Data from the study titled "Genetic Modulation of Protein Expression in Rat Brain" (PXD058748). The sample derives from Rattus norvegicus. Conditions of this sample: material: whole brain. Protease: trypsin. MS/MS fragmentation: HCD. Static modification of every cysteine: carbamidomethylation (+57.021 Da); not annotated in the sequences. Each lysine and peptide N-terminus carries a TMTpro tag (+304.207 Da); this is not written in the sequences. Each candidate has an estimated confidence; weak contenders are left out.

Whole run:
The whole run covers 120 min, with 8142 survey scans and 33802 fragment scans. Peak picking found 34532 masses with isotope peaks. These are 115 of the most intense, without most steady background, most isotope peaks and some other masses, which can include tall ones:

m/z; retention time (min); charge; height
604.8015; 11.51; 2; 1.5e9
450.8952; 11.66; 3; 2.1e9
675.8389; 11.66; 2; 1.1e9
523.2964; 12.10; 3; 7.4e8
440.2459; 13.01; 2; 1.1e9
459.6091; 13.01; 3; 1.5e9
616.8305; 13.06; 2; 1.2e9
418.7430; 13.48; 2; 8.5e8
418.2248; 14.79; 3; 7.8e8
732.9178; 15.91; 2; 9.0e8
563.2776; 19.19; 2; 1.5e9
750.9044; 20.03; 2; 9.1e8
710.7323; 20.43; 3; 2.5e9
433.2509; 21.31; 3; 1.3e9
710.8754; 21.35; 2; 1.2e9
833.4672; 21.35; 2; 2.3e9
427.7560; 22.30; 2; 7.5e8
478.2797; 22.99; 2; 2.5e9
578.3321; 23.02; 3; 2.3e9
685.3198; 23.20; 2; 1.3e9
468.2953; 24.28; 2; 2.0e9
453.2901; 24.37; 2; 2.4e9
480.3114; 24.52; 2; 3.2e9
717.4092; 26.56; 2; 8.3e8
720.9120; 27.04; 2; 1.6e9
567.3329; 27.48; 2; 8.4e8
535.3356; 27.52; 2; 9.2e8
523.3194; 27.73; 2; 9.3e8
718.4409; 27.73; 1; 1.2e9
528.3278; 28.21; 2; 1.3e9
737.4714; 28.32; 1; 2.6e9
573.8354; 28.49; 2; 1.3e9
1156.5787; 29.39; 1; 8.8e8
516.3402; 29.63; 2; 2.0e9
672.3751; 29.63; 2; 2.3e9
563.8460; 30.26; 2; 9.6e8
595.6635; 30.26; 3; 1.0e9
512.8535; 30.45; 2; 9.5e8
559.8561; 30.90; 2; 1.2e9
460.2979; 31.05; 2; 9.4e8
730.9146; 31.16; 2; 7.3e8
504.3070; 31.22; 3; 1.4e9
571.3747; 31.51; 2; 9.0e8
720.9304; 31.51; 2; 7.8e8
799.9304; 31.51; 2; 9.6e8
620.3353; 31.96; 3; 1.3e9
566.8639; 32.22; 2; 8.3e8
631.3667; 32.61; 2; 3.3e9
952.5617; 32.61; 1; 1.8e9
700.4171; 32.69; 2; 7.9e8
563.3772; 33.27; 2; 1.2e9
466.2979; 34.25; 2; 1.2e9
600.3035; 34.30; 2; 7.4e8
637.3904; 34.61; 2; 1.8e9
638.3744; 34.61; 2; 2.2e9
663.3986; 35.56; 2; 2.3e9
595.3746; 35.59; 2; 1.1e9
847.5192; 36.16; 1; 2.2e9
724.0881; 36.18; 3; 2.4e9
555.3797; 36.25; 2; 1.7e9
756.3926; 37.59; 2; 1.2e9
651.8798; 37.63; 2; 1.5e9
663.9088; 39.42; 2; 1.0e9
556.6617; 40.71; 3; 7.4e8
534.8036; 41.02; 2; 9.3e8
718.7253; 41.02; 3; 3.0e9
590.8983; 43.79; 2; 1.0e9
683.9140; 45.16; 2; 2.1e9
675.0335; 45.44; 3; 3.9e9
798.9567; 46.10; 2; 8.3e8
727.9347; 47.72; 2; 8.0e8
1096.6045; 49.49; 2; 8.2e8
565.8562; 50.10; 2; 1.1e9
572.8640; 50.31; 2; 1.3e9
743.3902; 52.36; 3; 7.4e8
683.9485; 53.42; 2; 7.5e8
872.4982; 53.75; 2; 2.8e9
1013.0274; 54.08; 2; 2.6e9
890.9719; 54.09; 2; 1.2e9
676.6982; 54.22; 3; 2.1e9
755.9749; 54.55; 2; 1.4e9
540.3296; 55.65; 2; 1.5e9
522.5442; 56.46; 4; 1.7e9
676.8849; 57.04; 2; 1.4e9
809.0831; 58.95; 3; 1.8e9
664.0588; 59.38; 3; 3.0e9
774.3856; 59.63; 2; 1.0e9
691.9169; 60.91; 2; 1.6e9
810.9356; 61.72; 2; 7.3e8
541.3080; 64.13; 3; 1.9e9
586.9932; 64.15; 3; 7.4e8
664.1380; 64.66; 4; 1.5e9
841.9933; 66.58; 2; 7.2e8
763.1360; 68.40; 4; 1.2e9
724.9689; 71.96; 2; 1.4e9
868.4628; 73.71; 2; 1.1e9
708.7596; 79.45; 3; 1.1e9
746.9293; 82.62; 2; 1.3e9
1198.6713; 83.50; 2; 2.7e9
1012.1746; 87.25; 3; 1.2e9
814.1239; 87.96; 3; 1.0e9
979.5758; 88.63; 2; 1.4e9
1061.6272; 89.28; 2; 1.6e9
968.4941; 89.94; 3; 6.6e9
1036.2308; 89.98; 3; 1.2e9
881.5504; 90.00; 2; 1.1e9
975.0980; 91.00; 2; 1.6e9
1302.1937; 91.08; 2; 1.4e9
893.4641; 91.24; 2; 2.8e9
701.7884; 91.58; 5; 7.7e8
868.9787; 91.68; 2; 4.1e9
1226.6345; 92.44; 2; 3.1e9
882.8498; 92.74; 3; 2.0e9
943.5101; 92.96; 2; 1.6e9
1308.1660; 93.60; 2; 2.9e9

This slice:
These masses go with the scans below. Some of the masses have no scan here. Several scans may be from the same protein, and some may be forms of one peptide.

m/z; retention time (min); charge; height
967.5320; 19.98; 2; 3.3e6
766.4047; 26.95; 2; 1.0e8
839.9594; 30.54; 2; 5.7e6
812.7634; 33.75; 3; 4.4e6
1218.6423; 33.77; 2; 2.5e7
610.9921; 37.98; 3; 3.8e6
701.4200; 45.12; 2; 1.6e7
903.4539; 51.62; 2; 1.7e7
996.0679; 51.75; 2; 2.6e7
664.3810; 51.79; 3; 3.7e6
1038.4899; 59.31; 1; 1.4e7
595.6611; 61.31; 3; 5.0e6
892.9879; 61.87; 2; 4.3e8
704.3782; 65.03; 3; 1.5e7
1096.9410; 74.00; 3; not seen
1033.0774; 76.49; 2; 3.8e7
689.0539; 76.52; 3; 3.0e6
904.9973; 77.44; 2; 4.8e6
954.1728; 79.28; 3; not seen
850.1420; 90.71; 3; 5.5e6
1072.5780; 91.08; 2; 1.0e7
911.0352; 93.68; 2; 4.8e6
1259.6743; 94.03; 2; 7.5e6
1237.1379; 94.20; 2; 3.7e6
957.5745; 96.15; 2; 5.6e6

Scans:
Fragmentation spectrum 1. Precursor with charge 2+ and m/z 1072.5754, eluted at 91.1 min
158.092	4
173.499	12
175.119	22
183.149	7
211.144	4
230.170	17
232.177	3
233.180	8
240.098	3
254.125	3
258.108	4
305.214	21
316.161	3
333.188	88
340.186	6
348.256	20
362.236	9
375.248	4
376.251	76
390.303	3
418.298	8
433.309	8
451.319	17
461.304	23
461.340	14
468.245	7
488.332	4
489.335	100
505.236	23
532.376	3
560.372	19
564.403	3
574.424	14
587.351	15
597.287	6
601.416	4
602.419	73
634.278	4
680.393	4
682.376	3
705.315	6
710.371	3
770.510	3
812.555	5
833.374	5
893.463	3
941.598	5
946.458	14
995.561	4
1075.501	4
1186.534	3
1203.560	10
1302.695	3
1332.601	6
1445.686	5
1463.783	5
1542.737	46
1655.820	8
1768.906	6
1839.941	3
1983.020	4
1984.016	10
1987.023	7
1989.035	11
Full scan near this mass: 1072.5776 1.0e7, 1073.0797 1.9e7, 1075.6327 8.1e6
Peptide matches:
- ALLPLEQELQAEGDGTR (99%)
From: Peroxisome biogenesis factor 10 (Pex10, D3ZC81)
Ions assigned: 175.119 y1, 333.188 y3, 505.236 y5, 634.278 y6, 705.315 y7, 833.374 y8, 946.458 y9, 1075.501 y10, 1203.560 y11, 1332.601 y12, 1445.686 y13, 1542.737 y14, 1655.820 y15, 1768.906 y16, 376.251 b1, 489.335 b2, 602.419 b3, 812.555 b5, 941.598 b6, 158.092 y1-NH3, 316.161 y3-NH3, 1186.534 y11-NH3, 348.256 a1, 461.340 a2, 574.424 a3, 183.149 int LP-CO, 211.144 int LP, 240.098 int EQ-H2O, 258.108 int EQ, 340.186 int PLE, 468.245 int PLEQ, 597.287 int PLEQE, 710.371 int PLEQEL, 305.214 cleaved tag

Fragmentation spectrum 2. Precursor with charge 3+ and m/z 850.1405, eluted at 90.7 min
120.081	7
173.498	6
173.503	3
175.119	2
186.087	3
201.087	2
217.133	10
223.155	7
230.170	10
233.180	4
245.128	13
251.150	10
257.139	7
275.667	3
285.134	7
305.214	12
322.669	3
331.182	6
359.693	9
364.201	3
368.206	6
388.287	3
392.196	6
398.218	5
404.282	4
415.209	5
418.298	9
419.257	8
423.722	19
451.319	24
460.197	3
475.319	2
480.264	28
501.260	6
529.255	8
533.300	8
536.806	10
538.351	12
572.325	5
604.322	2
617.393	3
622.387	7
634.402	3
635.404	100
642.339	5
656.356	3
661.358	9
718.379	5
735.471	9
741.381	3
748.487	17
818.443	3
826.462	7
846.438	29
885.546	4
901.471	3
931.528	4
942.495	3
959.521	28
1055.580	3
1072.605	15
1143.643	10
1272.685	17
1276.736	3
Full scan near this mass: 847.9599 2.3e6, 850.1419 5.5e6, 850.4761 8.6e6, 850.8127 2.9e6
Peptide matches:
- NNQGQLIAEPFFHLPSK (99%)
From: Protein polybromo-1 (rCG_42310, A6KG07)
Ions assigned: 451.319 y1, 538.351 y2, 635.404 y3, 748.487 y4, 885.546 y5, 1276.736 y8, 419.257 b1, 533.300 b2, 661.358 b3, 718.379 b4, 846.438 b5, 959.521 b6, 1072.605 b7, 1143.643 b8, 1272.685 b9, 617.393 y3-H2O, 942.495 b6-NH3, 1055.580 b7-NH3, 818.443 a5, 931.528 a6, 186.087 int QG, 201.087 int AE, 217.133 int PF-CO, 223.155 int HL-CO, 245.128 int PF, 251.150 int HL, 257.139 int FH-CO, 285.134 int FH, 392.196 int PFF, 398.218 int FHL, 529.255 int PFFH, 642.339 int PFFHL, 120.081 Imm-F, 305.214 cleaved tag

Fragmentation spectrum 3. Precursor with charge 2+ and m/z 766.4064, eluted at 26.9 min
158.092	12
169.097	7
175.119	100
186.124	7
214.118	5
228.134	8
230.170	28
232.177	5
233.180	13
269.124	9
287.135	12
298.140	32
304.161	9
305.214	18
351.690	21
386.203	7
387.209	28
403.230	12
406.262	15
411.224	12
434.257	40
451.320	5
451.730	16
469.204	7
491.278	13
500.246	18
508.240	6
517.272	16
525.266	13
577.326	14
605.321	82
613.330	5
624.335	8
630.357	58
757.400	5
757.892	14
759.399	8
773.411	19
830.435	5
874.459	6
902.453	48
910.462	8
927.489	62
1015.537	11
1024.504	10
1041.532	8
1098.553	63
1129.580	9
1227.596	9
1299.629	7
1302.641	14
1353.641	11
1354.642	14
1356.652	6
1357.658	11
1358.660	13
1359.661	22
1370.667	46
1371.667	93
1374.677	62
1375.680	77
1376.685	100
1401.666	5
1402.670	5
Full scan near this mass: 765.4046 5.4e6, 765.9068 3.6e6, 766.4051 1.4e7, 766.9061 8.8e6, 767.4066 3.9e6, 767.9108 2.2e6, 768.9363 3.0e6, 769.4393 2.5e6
Peptide matches:
- EGNPAEINVER (99%)
From: Arsenite-resistance protein 2 (Srrt, A0A8I6AM26)
Ions assigned: 175.119 y1, 304.161 y2, 403.230 y3, 517.272 y4, 630.357 y5, 759.399 y6, 830.435 y7, 927.489 y8, 1041.532 y9, 1098.553 y10, 434.257 b1, 491.278 b2, 605.321 b3, 773.411 b5, 902.453 b6, 1015.537 b7, 1129.580 b8, 158.092 y1-NH3, 287.135 y2-NH3, 386.203 y3-NH3, 500.246 y4-NH3, 613.330 y5-NH3, 910.462 y8-NH3, 1024.504 y9-NH3, 406.262 a1, 577.326 a3, 874.459 a6, 757.400 p-H2O++, 757.892 p-NH3++, 169.097 int PA, 186.124 int NV-CO, 214.118 int NV, 228.134 int IN, 269.124 int GNP, 298.140 int PAE, 411.224 int PAEI, 525.266 int PAEIN, 624.335 int PAEINV, 305.214 cleaved tag

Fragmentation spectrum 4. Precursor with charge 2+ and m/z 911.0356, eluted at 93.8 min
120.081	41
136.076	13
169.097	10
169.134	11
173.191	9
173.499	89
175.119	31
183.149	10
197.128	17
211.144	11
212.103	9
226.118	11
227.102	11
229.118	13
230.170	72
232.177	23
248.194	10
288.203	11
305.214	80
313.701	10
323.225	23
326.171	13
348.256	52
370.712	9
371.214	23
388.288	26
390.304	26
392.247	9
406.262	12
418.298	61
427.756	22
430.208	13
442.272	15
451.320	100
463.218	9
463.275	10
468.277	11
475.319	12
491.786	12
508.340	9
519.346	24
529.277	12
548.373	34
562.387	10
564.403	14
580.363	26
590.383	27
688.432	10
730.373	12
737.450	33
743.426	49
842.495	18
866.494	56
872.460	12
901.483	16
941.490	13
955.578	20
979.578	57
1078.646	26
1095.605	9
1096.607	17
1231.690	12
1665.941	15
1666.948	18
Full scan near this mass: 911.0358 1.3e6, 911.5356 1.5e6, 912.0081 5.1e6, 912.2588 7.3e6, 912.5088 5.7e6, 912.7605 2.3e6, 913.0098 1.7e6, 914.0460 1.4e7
Peptide matches:
- LTAFELVYEK (99%)
From: Methylthioribose-1-phosphate isomerase (Mri1, Q5HZE4)
Ions assigned: 451.320 y1, 580.363 y2, 743.426 y3, 842.495 y4, 955.578 y5, 1231.690 y7, 418.298 b1, 519.346 b2, 590.383 b3, 737.450 b4, 866.494 b5, 979.578 b6, 1078.646 b7, 390.304 a1, 562.387 a3, 120.081 Imm-F, 136.076 Imm-Y, 305.214 cleaved tag

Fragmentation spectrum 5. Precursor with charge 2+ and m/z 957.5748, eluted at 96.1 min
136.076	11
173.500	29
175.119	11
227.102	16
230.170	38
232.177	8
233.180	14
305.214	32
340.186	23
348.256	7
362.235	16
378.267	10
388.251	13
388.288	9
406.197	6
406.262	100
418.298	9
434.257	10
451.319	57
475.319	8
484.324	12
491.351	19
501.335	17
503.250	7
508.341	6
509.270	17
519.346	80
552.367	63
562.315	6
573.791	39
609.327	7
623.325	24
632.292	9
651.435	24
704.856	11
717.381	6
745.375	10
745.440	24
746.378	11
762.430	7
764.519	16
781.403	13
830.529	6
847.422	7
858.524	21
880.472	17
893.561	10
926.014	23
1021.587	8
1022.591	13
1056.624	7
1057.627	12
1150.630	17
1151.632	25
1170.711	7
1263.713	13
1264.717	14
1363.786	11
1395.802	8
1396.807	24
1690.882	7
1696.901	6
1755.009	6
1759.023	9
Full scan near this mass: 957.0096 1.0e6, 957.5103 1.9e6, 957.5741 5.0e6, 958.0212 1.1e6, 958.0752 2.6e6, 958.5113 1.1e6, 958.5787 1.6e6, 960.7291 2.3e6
Peptide matches:
- TLPELYELVTK (99%)
From: Plasma alpha-L-fucosidase (Fuca2, Q6AYS4)
Ions assigned: 451.319 y1, 552.367 y2, 651.435 y3, 764.519 y4, 893.561 y5, 1056.624 y6, 1395.802 y9, 406.262 b1, 519.346 b2, 745.440 b4, 858.524 b5, 1021.587 b6, 1150.630 b7, 1263.713 b8, 501.335 b2-H2O, 378.267 a1, 491.351 a2, 830.529 a5, 227.102 int PE, 340.186 int LPE, 406.197 int ELY, 503.250 int PELY, 632.292 int PELYE, 745.375 int PELYEL, 136.076 Imm-Y, 305.214 cleaved tag, 1264.717 b8 iso1

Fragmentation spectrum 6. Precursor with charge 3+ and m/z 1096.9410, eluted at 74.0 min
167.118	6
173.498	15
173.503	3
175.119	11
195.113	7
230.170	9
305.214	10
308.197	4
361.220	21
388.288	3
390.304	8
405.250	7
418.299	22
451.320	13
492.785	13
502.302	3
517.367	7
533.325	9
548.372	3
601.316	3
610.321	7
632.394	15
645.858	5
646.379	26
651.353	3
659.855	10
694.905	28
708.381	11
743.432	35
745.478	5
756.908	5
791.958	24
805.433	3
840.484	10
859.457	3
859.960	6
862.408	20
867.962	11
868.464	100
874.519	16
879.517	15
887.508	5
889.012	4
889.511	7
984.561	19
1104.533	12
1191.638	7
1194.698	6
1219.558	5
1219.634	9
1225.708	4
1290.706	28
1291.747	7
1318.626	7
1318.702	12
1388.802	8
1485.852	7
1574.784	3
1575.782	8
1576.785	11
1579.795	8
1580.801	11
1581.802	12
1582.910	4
Peptide matches:
- RVNQSENSVPPPPPPPPPLPPPPPNPIR (99%)
From: Shootin-1 (Shtn1, A0MZ67)
Ions assigned: 175.119 y1, 887.508 y8, 984.561 y9, 492.785 y9++, 1194.698 y11, 1291.747 y12, 646.379 y12++, 1388.802 y13, 694.905 y13++, 1485.852 y14, 743.432 y14++, 1582.910 y15, 791.958 y15++, 840.484 y16++, 889.012 y17++, 889.511 b5, 1219.634 b8, 610.321 b8++, 1318.702 b9, 659.855 b9++, 708.381 b10++, 756.908 b11++, 805.433 b12++, 601.316 b8-H2O++, 1191.638 a8, 1290.706 a9, 308.197 int PPL, 405.250 int PPPL, 502.302 int PPPPL, 305.214 cleaved tag

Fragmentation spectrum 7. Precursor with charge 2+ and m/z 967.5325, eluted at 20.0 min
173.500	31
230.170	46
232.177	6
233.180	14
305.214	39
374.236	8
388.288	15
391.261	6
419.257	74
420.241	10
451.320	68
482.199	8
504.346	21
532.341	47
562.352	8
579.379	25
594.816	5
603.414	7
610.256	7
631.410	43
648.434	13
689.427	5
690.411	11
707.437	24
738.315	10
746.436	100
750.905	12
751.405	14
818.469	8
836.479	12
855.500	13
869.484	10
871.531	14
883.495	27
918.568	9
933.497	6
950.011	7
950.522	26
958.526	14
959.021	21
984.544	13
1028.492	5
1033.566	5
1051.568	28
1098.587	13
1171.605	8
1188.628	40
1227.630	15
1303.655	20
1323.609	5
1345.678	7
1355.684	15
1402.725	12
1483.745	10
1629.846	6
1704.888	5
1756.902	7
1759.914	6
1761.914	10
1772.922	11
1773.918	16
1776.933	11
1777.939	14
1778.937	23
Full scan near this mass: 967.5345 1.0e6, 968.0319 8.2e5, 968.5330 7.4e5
Peptide matches:
- NIVDHTNEQQK (99%)
From: Kinesin-like protein (Kif3b, A0ABK0LAF7)
Ions assigned: 451.320 y1, 579.379 y2, 707.437 y3, 836.479 y4, 950.522 y5, 1051.568 y6, 1188.628 y7, 594.816 y7++, 1303.655 y8, 1402.725 y9, 419.257 b1, 532.341 b2, 631.410 b3, 746.436 b4, 883.495 b5, 984.544 b6, 1098.587 b7, 1227.630 b8, 1355.684 b9, 1483.745 b10, 562.352 y2-NH3, 689.427 y3-H2O, 690.411 y3-NH3, 818.469 y4-H2O, 933.497 y5-NH3, 1033.566 y6-H2O, 1171.605 y7-NH3, 391.261 a1, 504.346 a2, 603.414 a3, 855.500 a5, 958.526 p-H2O++, 959.021 p-NH3++, 482.199 int HTNE, 305.214 cleaved tag

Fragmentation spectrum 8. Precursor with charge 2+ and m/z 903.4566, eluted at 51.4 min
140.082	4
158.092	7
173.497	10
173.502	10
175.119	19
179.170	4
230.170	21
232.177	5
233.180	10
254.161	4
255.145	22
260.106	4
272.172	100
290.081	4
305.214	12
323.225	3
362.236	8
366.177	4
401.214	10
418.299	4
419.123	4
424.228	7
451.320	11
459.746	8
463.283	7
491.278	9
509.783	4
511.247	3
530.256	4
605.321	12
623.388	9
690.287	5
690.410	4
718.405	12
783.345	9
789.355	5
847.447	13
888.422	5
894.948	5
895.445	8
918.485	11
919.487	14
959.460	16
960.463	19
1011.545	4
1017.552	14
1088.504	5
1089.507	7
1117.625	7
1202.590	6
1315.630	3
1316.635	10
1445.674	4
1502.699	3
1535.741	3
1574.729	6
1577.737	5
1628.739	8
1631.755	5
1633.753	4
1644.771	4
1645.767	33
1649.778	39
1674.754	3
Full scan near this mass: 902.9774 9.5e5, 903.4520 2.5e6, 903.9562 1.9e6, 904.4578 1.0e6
Peptide matches:
- GENLEAVVCEEPR (99%)
From: CD99 antigen-like protein 2 (Cd99l2, Q8R1R5)
Ions assigned: 175.119 y1, 272.172 y2, 401.214 y3, 530.256 y4, 690.287 y5, 789.355 y6, 888.422 y7, 959.460 y8, 1088.504 y9, 1315.630 y11, 362.236 b1, 491.278 b2, 605.321 b3, 718.405 b4, 847.447 b5, 918.485 b6, 1017.552 b7, 158.092 y1-NH3, 254.161 y2-H2O, 255.145 y2-NH3, 463.283 a2, 690.410 a4, 894.948 p-NH3++, 260.106 int VC, 290.081 int CE, 419.123 int CEE, 305.214 cleaved tag, 895.445 p-NH3++ iso1, 960.463 y8 iso1, 1089.507 y9 iso1

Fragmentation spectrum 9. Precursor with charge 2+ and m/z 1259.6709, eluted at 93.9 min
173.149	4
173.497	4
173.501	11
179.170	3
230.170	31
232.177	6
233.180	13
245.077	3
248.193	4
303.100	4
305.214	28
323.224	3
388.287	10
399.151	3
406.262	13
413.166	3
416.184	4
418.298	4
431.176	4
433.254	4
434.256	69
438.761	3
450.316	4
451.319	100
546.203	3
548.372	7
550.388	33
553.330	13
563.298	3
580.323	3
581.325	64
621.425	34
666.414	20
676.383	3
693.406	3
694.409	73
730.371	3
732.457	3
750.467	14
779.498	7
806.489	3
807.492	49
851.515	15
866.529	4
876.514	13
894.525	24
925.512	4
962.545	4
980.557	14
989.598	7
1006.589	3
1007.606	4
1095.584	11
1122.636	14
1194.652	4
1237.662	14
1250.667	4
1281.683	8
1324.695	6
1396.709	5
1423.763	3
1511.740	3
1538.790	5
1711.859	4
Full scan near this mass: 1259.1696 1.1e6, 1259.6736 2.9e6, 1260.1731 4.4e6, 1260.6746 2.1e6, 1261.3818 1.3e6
Peptide matches:
- EFLLSLDDSVDETEAVK (99%)
From: Arsenite-resistance protein 2 (Srrt, A0A8I6AM26)
Ions assigned: 451.319 y1, 550.388 y2, 621.425 y3, 750.467 y4, 851.515 y5, 980.557 y6, 1095.584 y7, 1194.652 y8, 1281.683 y9, 1396.709 y10, 1511.740 y11, 1711.859 y13, 434.256 b1, 581.325 b2, 694.409 b3, 807.492 b4, 894.525 b5, 1007.606 b6, 1122.636 b7, 1237.662 b8, 1324.695 b9, 1423.763 b10, 1538.790 b11, 732.457 y4-H2O, 962.545 y6-H2O, 876.514 b5-H2O, 989.598 b6-H2O, 406.262 a1, 553.330 a2, 666.414 a3, 779.498 a4, 866.529 a5, 1250.667 p-H2O++, 245.077 int DE, 431.176 int SLDD, 305.214 cleaved tag

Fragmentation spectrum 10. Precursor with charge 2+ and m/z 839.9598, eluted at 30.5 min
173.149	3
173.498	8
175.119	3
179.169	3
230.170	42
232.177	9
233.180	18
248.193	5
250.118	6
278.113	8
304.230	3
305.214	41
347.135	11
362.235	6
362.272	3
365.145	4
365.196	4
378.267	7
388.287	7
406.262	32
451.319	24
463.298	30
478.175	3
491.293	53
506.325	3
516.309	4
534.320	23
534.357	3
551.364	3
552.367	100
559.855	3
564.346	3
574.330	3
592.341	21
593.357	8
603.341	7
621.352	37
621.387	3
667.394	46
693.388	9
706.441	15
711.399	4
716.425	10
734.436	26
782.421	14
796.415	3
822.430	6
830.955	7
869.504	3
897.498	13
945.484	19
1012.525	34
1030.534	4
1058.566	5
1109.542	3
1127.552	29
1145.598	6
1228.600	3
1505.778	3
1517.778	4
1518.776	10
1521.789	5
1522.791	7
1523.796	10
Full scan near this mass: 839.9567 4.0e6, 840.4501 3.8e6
Peptide matches:
- TQSIYDDTK (99%)
From: a variant or close relative of Excitatory amino acid transporter 2 (Slc1a2, P31596)
Ions assigned: 451.319 y1, 552.367 y2, 667.394 y3, 782.421 y4, 945.484 y5, 1058.566 y6, 1145.598 y7, 406.262 b1, 534.320 b2, 621.352 b3, 734.436 b4, 897.498 b5, 1012.525 b6, 1127.552 b7, 1228.600 b8, 534.357 y2-H2O, 516.309 b2-H2O, 603.341 b3-H2O, 716.425 b4-H2O, 1109.542 b7-H2O, 378.267 a1, 506.325 a2, 593.357 a3, 706.441 a4, 869.504 a5, 830.955 p-H2O++, 305.214 cleaved tag

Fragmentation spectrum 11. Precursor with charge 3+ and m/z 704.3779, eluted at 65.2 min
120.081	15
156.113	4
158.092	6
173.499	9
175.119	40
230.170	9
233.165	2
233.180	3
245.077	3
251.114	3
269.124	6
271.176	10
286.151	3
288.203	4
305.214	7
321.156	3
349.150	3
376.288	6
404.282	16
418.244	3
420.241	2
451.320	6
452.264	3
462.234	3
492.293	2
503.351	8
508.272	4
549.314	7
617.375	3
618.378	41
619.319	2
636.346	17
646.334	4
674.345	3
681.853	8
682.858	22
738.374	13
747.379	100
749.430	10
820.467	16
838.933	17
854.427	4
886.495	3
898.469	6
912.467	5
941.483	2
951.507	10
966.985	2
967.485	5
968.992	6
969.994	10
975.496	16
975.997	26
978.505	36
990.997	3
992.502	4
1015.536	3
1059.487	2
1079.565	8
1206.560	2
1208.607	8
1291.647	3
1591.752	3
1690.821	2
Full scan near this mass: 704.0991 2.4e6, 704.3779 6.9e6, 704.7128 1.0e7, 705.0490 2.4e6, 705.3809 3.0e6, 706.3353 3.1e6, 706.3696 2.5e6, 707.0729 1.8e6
Peptide matches:
- VVDEREQMAISGGFIR (99%)
From: Synaptosomal-associated protein 25 (Snap25, P60881)
Ions assigned: 175.119 y1, 288.203 y2, 492.293 y4, 549.314 y5, 636.346 y6, 749.430 y7, 820.467 y8, 951.507 y9, 1079.565 y10, 1208.607 y11, 682.858 y12++, 747.379 y13++, 854.427 y15++, 404.282 b1, 503.351 b2, 618.378 b3, 452.264 b5++, 646.334 b8++, 681.853 b9++, 838.933 b13++, 912.467 b14++, 158.092 y1-NH3, 271.176 y2-NH3, 418.244 y3-NH3, 619.319 y6-NH3, 674.345 y12-NH3++, 738.374 y13-H2O++, 1591.752 y14-NH3, 1690.821 y15-NH3, 886.495 b5-NH3, 1015.536 b6-NH3, 508.272 b6-NH3++, 376.288 a1, 245.077 int DE, 286.151 int ER, 349.150 int SGGF, 120.081 Imm-F, 305.214 cleaved tag

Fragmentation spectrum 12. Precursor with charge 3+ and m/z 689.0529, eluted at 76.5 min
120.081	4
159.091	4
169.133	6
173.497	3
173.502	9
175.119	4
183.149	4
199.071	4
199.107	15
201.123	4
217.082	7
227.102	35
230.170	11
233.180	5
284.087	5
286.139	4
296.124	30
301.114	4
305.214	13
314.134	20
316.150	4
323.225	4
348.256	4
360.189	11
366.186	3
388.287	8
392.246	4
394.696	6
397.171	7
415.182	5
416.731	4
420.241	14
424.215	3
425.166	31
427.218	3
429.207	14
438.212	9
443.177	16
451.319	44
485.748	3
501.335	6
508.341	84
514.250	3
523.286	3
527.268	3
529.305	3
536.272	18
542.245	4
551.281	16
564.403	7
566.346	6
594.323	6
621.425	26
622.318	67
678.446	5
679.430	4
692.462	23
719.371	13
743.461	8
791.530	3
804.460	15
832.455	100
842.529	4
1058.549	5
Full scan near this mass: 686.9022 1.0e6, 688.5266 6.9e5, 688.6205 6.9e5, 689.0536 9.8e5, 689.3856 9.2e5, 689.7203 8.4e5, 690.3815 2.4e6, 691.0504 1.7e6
Peptide matches:
- DMAPLPESEVALGK (99%)
From: Microtubule-associated protein (Map4, A0A8I6ART8)
Ions assigned: 451.319 y1, 508.341 y2, 621.425 y3, 692.462 y4, 791.530 y5, 420.241 b1, 551.281 b2, 622.318 b3, 719.371 b4, 832.455 b5, 1058.549 b7, 392.246 a1, 523.286 a2, 594.323 a3, 804.460 a5, 199.071 int ES-H2O, 199.107 int PE-CO, 217.082 int ES, 227.102 int PE, 296.124 int PES-H2O, 314.134 int PES, 316.150 int SEV, 427.218 int LPES, 443.177 int PESE, 542.245 int PESEV, 305.214 cleaved tag

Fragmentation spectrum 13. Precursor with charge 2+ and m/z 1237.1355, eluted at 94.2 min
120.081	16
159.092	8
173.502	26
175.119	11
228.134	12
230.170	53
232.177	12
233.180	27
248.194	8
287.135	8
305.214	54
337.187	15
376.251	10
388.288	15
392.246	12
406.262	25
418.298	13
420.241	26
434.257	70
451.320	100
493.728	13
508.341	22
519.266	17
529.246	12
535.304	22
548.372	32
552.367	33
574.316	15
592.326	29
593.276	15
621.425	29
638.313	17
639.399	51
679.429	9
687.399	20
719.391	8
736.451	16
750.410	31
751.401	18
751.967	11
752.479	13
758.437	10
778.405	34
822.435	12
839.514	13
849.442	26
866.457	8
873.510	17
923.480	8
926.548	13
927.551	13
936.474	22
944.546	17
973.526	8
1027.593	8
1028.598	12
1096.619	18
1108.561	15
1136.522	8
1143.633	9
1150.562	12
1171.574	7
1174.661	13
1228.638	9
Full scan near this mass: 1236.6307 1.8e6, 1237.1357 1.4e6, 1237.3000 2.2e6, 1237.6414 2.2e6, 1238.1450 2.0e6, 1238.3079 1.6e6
Peptide matches:
- ETGWASFSEFTSSLSTK (99%)
From: Protein phosphatase 6, regulatory subunit 3 (Ppp6r3, A0ABK0LZ23)
Ions assigned: 451.320 y1, 552.367 y2, 639.399 y3, 752.479 y4, 839.514 y5, 926.548 y6, 1027.593 y7, 1174.661 y8, 434.257 b1, 535.304 b2, 592.326 b3, 778.405 b4, 849.442 b5, 936.474 b6, 574.316 b3-H2O, 406.262 a1, 750.410 a4, 1228.638 p-NH3++, 120.081 Imm-F, 159.092 Imm-W, 305.214 cleaved tag, 927.551 y6 iso1

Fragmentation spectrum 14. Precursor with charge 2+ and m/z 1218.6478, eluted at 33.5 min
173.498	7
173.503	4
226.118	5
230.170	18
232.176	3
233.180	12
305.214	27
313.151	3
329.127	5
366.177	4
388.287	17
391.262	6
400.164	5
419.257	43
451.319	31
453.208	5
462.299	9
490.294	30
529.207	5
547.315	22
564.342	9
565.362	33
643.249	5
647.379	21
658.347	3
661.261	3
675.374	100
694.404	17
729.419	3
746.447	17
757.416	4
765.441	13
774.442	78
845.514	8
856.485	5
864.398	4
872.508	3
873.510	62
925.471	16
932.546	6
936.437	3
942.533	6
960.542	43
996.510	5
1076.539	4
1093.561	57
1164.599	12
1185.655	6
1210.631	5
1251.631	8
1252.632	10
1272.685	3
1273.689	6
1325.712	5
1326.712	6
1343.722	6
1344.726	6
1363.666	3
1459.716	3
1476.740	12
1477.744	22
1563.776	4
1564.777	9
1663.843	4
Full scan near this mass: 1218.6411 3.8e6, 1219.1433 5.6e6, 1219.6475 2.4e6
Peptide matches:
- NAGQVVSPQSAPACAENK (99%)
From: Isoform 2 of Sodium-driven chloride bicarbonate exchanger (Slc4a10, Q80ZA5-2) (or a close relative)
Ions assigned: 451.319 y1, 565.362 y2, 694.404 y3, 765.441 y4, 925.471 y5, 996.510 y6, 1093.561 y7, 1164.599 y8, 1251.631 y9, 1476.740 y11, 1563.776 y12, 419.257 b1, 490.294 b2, 547.315 b3, 675.374 b4, 774.442 b5, 873.510 b6, 960.542 b7, 1185.655 b9, 1272.685 b10, 1343.722 b11, 1076.539 y7-NH3, 1459.716 y11-NH3, 658.347 b4-NH3, 757.416 b5-NH3, 856.485 b6-NH3, 942.533 b7-H2O, 1325.712 b11-H2O, 391.262 a1, 462.299 a2, 647.379 a4, 746.447 a5, 845.514 a6, 932.546 a7, 226.118 int PQ, 313.151 int SPQ, 329.127 int PAC, 400.164 int APAC, 529.207 int PACAE, 643.249 int PACAEN, 305.214 cleaved tag, 1252.632 y9 iso1, 1326.712 b11-H2O iso1, 1344.726 b11 iso1

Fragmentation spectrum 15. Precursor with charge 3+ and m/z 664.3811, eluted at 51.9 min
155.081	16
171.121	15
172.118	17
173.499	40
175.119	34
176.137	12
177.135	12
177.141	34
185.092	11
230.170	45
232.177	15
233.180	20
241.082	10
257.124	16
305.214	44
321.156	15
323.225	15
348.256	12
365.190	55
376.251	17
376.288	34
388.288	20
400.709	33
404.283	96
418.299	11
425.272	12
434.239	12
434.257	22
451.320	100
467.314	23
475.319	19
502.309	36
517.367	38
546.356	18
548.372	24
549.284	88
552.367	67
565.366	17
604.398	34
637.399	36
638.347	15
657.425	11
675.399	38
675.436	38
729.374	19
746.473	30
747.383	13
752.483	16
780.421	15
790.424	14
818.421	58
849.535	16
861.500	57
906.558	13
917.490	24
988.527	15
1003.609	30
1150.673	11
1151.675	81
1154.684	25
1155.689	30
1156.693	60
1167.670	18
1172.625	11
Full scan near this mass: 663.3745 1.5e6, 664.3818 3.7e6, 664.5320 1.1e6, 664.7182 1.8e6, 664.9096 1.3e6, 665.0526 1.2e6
Peptide matches:
- EDPTAVAPGPSLTK (99%)
From: LIM and calponin homology domains 1 (Limch1, A0A8I5XVC5)
Ions assigned: 451.320 y1, 552.367 y2, 752.483 y4, 849.535 y5, 425.272 y5++, 906.558 y6, 1003.609 y7, 502.309 y7++, 434.257 b1, 549.284 b2, 747.383 b4, 818.421 b5, 917.490 b6, 988.527 b7, 1156.693 y9-NH3, 729.374 b4-H2O, 790.424 a5, 305.214 cleaved tag

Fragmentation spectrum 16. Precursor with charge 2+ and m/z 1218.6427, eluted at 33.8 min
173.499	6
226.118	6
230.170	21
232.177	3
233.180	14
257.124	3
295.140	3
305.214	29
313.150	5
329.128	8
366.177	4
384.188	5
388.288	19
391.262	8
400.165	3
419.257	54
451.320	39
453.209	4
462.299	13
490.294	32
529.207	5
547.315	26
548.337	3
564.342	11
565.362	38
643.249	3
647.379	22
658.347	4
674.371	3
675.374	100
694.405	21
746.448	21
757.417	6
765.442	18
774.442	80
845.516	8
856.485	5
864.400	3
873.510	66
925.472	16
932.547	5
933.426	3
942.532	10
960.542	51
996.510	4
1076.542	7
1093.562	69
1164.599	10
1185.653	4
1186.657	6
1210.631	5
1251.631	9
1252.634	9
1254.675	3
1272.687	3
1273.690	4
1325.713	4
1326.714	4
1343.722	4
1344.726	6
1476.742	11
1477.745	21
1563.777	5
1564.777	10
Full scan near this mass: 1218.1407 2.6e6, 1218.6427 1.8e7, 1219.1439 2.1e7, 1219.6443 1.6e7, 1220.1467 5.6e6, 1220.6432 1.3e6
The same precursor as scan 14 and at about the same time. The peaks in common include that scan's y4, y5, y6, y7, y8, y9, y11 and y12.
Peptide matches:
- NAGQVVSPQSAPACAENK (99%)
From: Isoform 2 of Sodium-driven chloride bicarbonate exchanger (Slc4a10, Q80ZA5-2) (or a close relative)
Ions assigned: 451.320 y1, 565.362 y2, 694.405 y3, 765.442 y4, 925.472 y5, 996.510 y6, 1093.562 y7, 1164.599 y8, 1251.631 y9, 1476.742 y11, 1563.777 y12, 419.257 b1, 490.294 b2, 547.315 b3, 675.374 b4, 774.442 b5, 873.510 b6, 960.542 b7, 1185.653 b9, 1272.687 b10, 1343.722 b11, 548.337 y2-NH3, 1076.542 y7-NH3, 658.347 b4-NH3, 757.417 b5-NH3, 856.485 b6-NH3, 942.532 b7-H2O, 1254.675 b10-H2O, 1325.713 b11-H2O, 391.262 a1, 462.299 a2, 647.379 a4, 746.448 a5, 845.516 a6, 932.547 a7, 226.118 int PQ, 257.124 int AGQ, 295.140 int SPQ-H2O, 313.150 int SPQ, 329.128 int PAC, 384.188 int PQSA, 400.165 int APAC, 529.207 int PACAE, 643.249 int PACAEN, 305.214 cleaved tag, 1186.657 b9 iso1, 1252.634 y9 iso1, 1273.690 b10 iso1, 1326.714 b11-H2O iso1, 1344.726 b11 iso1, 1564.777 y12 iso1

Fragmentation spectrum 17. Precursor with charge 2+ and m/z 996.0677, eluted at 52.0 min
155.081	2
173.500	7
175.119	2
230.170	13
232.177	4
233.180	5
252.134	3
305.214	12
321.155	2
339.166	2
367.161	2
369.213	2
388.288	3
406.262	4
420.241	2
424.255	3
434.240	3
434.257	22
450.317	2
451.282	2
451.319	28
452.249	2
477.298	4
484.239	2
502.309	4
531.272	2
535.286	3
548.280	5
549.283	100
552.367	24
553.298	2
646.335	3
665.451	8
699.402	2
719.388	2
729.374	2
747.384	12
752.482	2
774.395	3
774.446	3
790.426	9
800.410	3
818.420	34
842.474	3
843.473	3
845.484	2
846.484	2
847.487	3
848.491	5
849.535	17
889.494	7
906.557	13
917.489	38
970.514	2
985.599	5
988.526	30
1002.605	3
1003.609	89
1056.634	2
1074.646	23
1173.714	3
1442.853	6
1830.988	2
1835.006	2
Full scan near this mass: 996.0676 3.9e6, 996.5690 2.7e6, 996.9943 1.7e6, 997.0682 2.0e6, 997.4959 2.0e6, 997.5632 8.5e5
The same neutral mass as scan 15, in a different charge state and at about the same time. The peaks in common include scan 15's b7, y1, y2, y4, y5, y6, y7 and y7++.
Peptide matches:
- EDPTAVAPGPSLTK (99%)
From: LIM and calponin homology domains 1 (Limch1, A0A8I5XVC5)
Ions assigned: 451.319 y1, 552.367 y2, 665.451 y3, 752.482 y4, 849.535 y5, 906.557 y6, 1003.609 y7, 502.309 y7++, 1074.646 y8, 1173.714 y9, 1442.853 y12, 434.257 b1, 549.283 b2, 646.335 b3, 747.384 b4, 818.420 b5, 917.489 b6, 988.526 b7, 985.599 y7-H2O, 1056.634 y8-H2O, 531.272 b2-H2O, 729.374 b4-H2O, 800.410 b5-H2O, 970.514 b7-H2O, 406.262 a1, 719.388 a4, 790.426 a5, 889.494 a6, 155.081 int PG, 252.134 int PGP, 339.166 int PGPS, 369.213 int PTAV, 452.249 int PGPSL, 553.298 int PGPSLT, 305.214 cleaved tag

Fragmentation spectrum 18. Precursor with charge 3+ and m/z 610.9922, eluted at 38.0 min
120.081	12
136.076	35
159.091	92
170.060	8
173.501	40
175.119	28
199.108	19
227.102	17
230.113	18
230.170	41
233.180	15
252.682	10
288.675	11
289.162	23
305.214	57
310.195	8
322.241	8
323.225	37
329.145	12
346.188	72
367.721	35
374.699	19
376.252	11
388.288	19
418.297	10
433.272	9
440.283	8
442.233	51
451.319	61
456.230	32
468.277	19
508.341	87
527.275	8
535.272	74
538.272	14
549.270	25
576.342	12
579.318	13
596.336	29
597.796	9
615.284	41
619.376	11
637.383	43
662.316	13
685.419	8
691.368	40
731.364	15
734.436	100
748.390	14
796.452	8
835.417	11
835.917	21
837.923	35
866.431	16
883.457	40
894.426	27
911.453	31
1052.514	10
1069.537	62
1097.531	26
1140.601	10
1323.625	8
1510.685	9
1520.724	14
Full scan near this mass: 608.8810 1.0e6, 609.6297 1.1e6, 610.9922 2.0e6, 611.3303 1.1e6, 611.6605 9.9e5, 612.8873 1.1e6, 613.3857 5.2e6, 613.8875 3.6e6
Peptide matches:
- RDDGYWPEGK (99%)
From: Scaffold attachment factor B2 (Safb2, A0A8I6AJV7)
Ions assigned: 451.319 y1, 508.341 y2, 637.383 y3, 734.436 y4, 367.721 y4++, 1140.601 y7, 576.342 b2, 288.675 b2++, 691.368 b3, 346.188 b3++, 748.390 b4, 374.699 b4++, 911.453 b5, 456.230 b5++, 1097.531 b6, 549.270 b6++, 597.796 b7++, 1323.625 b8, 662.316 b8++, 619.376 y3-H2O, 731.364 b4-NH3, 894.426 b5-NH3, 883.457 a5, 1069.537 a6, 199.108 int PE-CO, 227.102 int PE, 136.076 Imm-Y, 159.091 Imm-W, 305.214 cleaved tag

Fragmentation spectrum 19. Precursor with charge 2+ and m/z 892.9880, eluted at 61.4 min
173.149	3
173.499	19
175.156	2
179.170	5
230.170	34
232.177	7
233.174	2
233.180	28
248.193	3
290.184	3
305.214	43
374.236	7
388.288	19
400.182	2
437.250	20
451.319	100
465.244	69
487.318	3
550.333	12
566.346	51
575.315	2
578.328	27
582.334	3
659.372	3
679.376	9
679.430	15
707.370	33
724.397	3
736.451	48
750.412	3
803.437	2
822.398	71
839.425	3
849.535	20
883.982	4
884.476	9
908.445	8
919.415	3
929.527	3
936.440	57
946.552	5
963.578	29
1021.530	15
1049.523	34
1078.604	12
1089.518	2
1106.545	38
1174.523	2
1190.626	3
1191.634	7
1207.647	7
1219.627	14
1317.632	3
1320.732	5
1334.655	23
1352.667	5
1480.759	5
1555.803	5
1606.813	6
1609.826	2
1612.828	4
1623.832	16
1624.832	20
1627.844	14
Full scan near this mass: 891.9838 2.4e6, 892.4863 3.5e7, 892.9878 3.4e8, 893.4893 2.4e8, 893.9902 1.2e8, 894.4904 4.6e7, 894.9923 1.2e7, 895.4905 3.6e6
Peptide matches:
- CLEDNLGIDK (99%)
From: Excitatory amino acid transporter 2 (Slc1a2, P31596)
Ions assigned: 451.319 y1, 566.346 y2, 679.430 y3, 736.451 y4, 849.535 y5, 963.578 y6, 1078.604 y7, 1207.647 y8, 1320.732 y9, 465.244 b1, 578.328 b2, 707.370 b3, 822.398 b4, 936.440 b5, 1049.523 b6, 1106.545 b7, 1219.627 b8, 1334.655 b9, 946.552 y6-NH3, 1190.626 y8-NH3, 919.415 b5-NH3, 1089.518 b7-NH3, 1317.632 b9-NH3, 437.250 a1, 550.333 a2, 679.376 a3, 908.445 a5, 1021.530 a6, 1191.634 a8, 883.982 p-H2O++, 884.476 p-NH3++, 400.182 int DNLG, 305.214 cleaved tag

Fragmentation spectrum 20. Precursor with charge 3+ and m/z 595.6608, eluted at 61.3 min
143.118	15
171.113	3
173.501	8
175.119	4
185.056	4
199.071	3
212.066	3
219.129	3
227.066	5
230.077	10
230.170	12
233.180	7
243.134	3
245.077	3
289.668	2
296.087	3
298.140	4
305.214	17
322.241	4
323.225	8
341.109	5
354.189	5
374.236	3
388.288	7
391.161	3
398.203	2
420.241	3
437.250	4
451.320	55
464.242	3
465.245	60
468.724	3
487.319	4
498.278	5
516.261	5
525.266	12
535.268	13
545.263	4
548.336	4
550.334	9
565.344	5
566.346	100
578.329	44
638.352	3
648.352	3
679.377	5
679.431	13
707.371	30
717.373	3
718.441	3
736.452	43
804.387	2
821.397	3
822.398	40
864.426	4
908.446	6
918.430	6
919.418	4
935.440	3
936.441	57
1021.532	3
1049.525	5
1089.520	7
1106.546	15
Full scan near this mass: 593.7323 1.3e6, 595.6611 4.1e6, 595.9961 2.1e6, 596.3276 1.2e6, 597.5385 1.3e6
The same neutral mass as scan 19, at another charge and at about the same time. Recurring here: scan 19's b4, b5, b6, b7, y1, y2, y3 and y4.
Peptide matches:
- CLEDNLGIDK (99%)
From: Excitatory amino acid transporter 2 (Slc1a2, P31596)
Ions assigned: 451.320 y1, 566.346 y2, 679.431 y3, 736.452 y4, 465.245 b1, 578.329 b2, 707.371 b3, 822.398 b4, 936.441 b5, 1049.525 b6, 1106.546 b7, 548.336 y2-H2O, 718.441 y4-H2O, 804.387 b4-H2O, 918.430 b5-H2O, 919.418 b5-NH3, 1089.520 b7-NH3, 437.250 a1, 550.334 a2, 679.377 a3, 908.446 a5, 1021.532 a6, 143.118 int LG-CO, 171.113 int LG, 227.066 int ED-H2O, 230.077 int DN, 243.134 int LE, 245.077 int ED, 305.214 cleaved tag

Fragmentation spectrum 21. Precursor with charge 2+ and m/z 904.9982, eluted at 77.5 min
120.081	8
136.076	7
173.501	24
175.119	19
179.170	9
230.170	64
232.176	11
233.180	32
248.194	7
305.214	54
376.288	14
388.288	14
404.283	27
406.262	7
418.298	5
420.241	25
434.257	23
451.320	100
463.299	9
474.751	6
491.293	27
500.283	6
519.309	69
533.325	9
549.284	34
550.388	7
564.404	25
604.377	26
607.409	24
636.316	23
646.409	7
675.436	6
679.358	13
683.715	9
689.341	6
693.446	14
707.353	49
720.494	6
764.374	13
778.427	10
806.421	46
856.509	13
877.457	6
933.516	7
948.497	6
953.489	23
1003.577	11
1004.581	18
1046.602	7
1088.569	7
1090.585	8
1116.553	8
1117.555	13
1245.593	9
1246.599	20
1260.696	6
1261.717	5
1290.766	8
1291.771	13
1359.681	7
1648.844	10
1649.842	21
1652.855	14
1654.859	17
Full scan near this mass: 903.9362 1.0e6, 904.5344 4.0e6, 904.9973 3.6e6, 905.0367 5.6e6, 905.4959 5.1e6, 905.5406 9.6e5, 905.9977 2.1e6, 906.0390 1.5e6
Peptide matches:
- EDSAVFYELK (99%)
From: Probable ATP-dependent RNA helicase DDX23 (Ddx23, A6KC96)
Ions assigned: 451.320 y1, 564.404 y2, 693.446 y3, 856.509 y4, 1003.577 y5, 434.257 b1, 549.284 b2, 636.316 b3, 707.353 b4, 806.421 b5, 953.489 b6, 1116.553 b7, 1245.593 b8, 675.436 y3-H2O, 689.341 b4-H2O, 406.262 a1, 679.358 a4, 778.427 a5, 120.081 Imm-F, 136.076 Imm-Y, 305.214 cleaved tag

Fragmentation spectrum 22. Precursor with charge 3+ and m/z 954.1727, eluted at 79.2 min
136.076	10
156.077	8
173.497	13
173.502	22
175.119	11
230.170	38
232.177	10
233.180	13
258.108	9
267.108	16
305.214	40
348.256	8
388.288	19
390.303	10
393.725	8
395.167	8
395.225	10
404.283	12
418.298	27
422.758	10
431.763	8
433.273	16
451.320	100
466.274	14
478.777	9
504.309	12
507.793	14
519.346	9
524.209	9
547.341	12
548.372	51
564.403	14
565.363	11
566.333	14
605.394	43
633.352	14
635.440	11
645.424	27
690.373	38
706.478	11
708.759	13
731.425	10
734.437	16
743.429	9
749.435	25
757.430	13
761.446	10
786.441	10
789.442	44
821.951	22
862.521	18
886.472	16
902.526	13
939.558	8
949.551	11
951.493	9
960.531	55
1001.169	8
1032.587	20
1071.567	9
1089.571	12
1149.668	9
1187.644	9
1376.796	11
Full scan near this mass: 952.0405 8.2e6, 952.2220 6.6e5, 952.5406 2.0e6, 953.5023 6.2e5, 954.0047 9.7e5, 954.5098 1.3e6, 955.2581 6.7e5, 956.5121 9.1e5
Peptide matches:
- LETTISTVVGAHEEEPEEGPK (99%)
From: Substance-P receptor (Tacr1, P14600)
Ions assigned: 451.320 y1, 548.372 y2, 605.394 y3, 734.437 y4, 960.531 y6, 1089.571 y7, 418.298 b1, 547.341 b2, 749.435 b4, 862.521 b5, 949.551 b6, 1149.668 b8, 1376.796 b11, 757.430 b12++, 821.951 b13++, 886.472 b14++, 1071.567 y7-H2O, 731.425 b4-H2O, 1032.587 b7-H2O, 390.303 a1, 519.346 a2, 267.108 int HE, 395.167 int GAHE, 305.214 cleaved tag

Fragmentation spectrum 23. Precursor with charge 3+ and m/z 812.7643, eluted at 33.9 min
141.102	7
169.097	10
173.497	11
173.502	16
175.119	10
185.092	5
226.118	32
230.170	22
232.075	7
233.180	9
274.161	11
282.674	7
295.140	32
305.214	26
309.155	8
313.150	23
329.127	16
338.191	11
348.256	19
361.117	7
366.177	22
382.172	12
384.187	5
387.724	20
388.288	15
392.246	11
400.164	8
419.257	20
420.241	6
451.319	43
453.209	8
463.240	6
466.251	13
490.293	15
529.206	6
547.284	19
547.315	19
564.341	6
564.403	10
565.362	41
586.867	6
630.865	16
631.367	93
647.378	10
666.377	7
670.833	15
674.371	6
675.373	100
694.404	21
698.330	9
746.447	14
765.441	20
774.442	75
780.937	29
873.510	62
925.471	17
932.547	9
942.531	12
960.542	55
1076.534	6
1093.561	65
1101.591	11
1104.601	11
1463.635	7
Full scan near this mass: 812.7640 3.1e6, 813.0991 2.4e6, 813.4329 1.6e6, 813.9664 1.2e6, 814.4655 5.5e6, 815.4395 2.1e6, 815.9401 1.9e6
The same neutral mass as scan 16, in a different charge state and at about the same time. Shared peaks include that scan's b6, b7, y1, y2, y3, y4, y5 and y7.
Peptide matches:
- NAGQVVSPQSAPACAENK (99%)
From: Isoform 2 of Sodium-driven chloride bicarbonate exchanger (Slc4a10, Q80ZA5-2) (or a close relative)
Ions assigned: 451.319 y1, 565.362 y2, 694.404 y3, 765.441 y4, 925.471 y5, 463.240 y5++, 1093.561 y7, 547.284 y7++, 419.257 b1, 490.293 b2, 547.315 b3, 675.373 b4, 774.442 b5, 873.510 b6, 960.542 b7, 1076.534 y7-NH3, 942.531 b7-H2O, 647.378 a4, 746.447 a5, 932.547 a7, 141.102 int AP-CO, 169.097 int AP, 185.092 int SP, 226.118 int PQ, 232.075 int AC, 295.140 int SPQ-H2O, 313.150 int SPQ, 329.127 int PAC, 361.117 int CAE, 384.187 int PQSA, 400.164 int APAC, 529.206 int PACAE, 305.214 cleaved tag

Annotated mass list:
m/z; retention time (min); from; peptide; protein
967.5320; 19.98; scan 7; NIVDHTNEQQK; Kif3b
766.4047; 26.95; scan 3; EGNPAEINVER; Srrt
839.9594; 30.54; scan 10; TQSIYDDTK; a variant or close relative of Slc1a2
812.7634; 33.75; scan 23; NAGQVVSPQSAPACAENK; Slc4a10 (or a close relative)
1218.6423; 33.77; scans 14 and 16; NAGQVVSPQSAPACAENK; Slc4a10 (or a close relative)
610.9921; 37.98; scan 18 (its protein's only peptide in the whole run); RDDGYWPEGK; Safb2 (rests on one peptide)
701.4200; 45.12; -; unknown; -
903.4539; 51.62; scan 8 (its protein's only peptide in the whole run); GENLEAVVCEEPR; Cd99l2 (rests on one peptide)
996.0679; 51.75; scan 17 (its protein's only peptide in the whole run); EDPTAVAPGPSLTK; Limch1 (rests on one peptide)
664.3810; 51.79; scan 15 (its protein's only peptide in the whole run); EDPTAVAPGPSLTK; Limch1 (rests on one peptide)
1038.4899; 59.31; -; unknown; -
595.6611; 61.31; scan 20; CLEDNLGIDK; Slc1a2
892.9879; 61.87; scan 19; CLEDNLGIDK; Slc1a2
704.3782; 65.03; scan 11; VVDEREQMAISGGFIR; Snap25
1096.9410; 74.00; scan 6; RVNQSENSVPPPPPPPPPLPPPPPNPIR; Shtn1
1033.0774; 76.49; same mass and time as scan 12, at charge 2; DMAPLPESEVALGK; Map4
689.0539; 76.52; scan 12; DMAPLPESEVALGK; Map4
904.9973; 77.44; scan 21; EDSAVFYELK; Ddx23
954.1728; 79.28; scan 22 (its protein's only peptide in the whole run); LETTISTVVGAHEEEPEEGPK; Tacr1 (rests on one peptide)
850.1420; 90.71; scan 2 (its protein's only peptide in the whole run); NNQGQLIAEPFFHLPSK; Protein polybromo-1 (A6KG07) (rests on one peptide)
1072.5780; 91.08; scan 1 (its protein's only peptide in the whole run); ALLPLEQELQAEGDGTR; Pex10 (rests on one peptide)
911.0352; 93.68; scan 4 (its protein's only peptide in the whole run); LTAFELVYEK; Mri1 (rests on one peptide)
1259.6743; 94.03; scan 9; EFLLSLDDSVDETEAVK; Srrt
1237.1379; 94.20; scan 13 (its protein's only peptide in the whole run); ETGWASFSEFTSSLSTK; Ppp6r3 (rests on one peptide)
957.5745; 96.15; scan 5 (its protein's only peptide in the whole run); TLPELYELVTK; Fuca2 (rests on one peptide)

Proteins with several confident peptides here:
- Scans 3 and 9: 2 peptides of Arsenite-resistance protein 2 (Srrt, A0A8I6AM26). These scans cover residues 154-170 and 590-600 of its 874 residues.
- Scans 10, 19 and 20: 2 peptides of Excitatory amino acid transporter 2 (Slc1a2, P31596) or of its close relatives.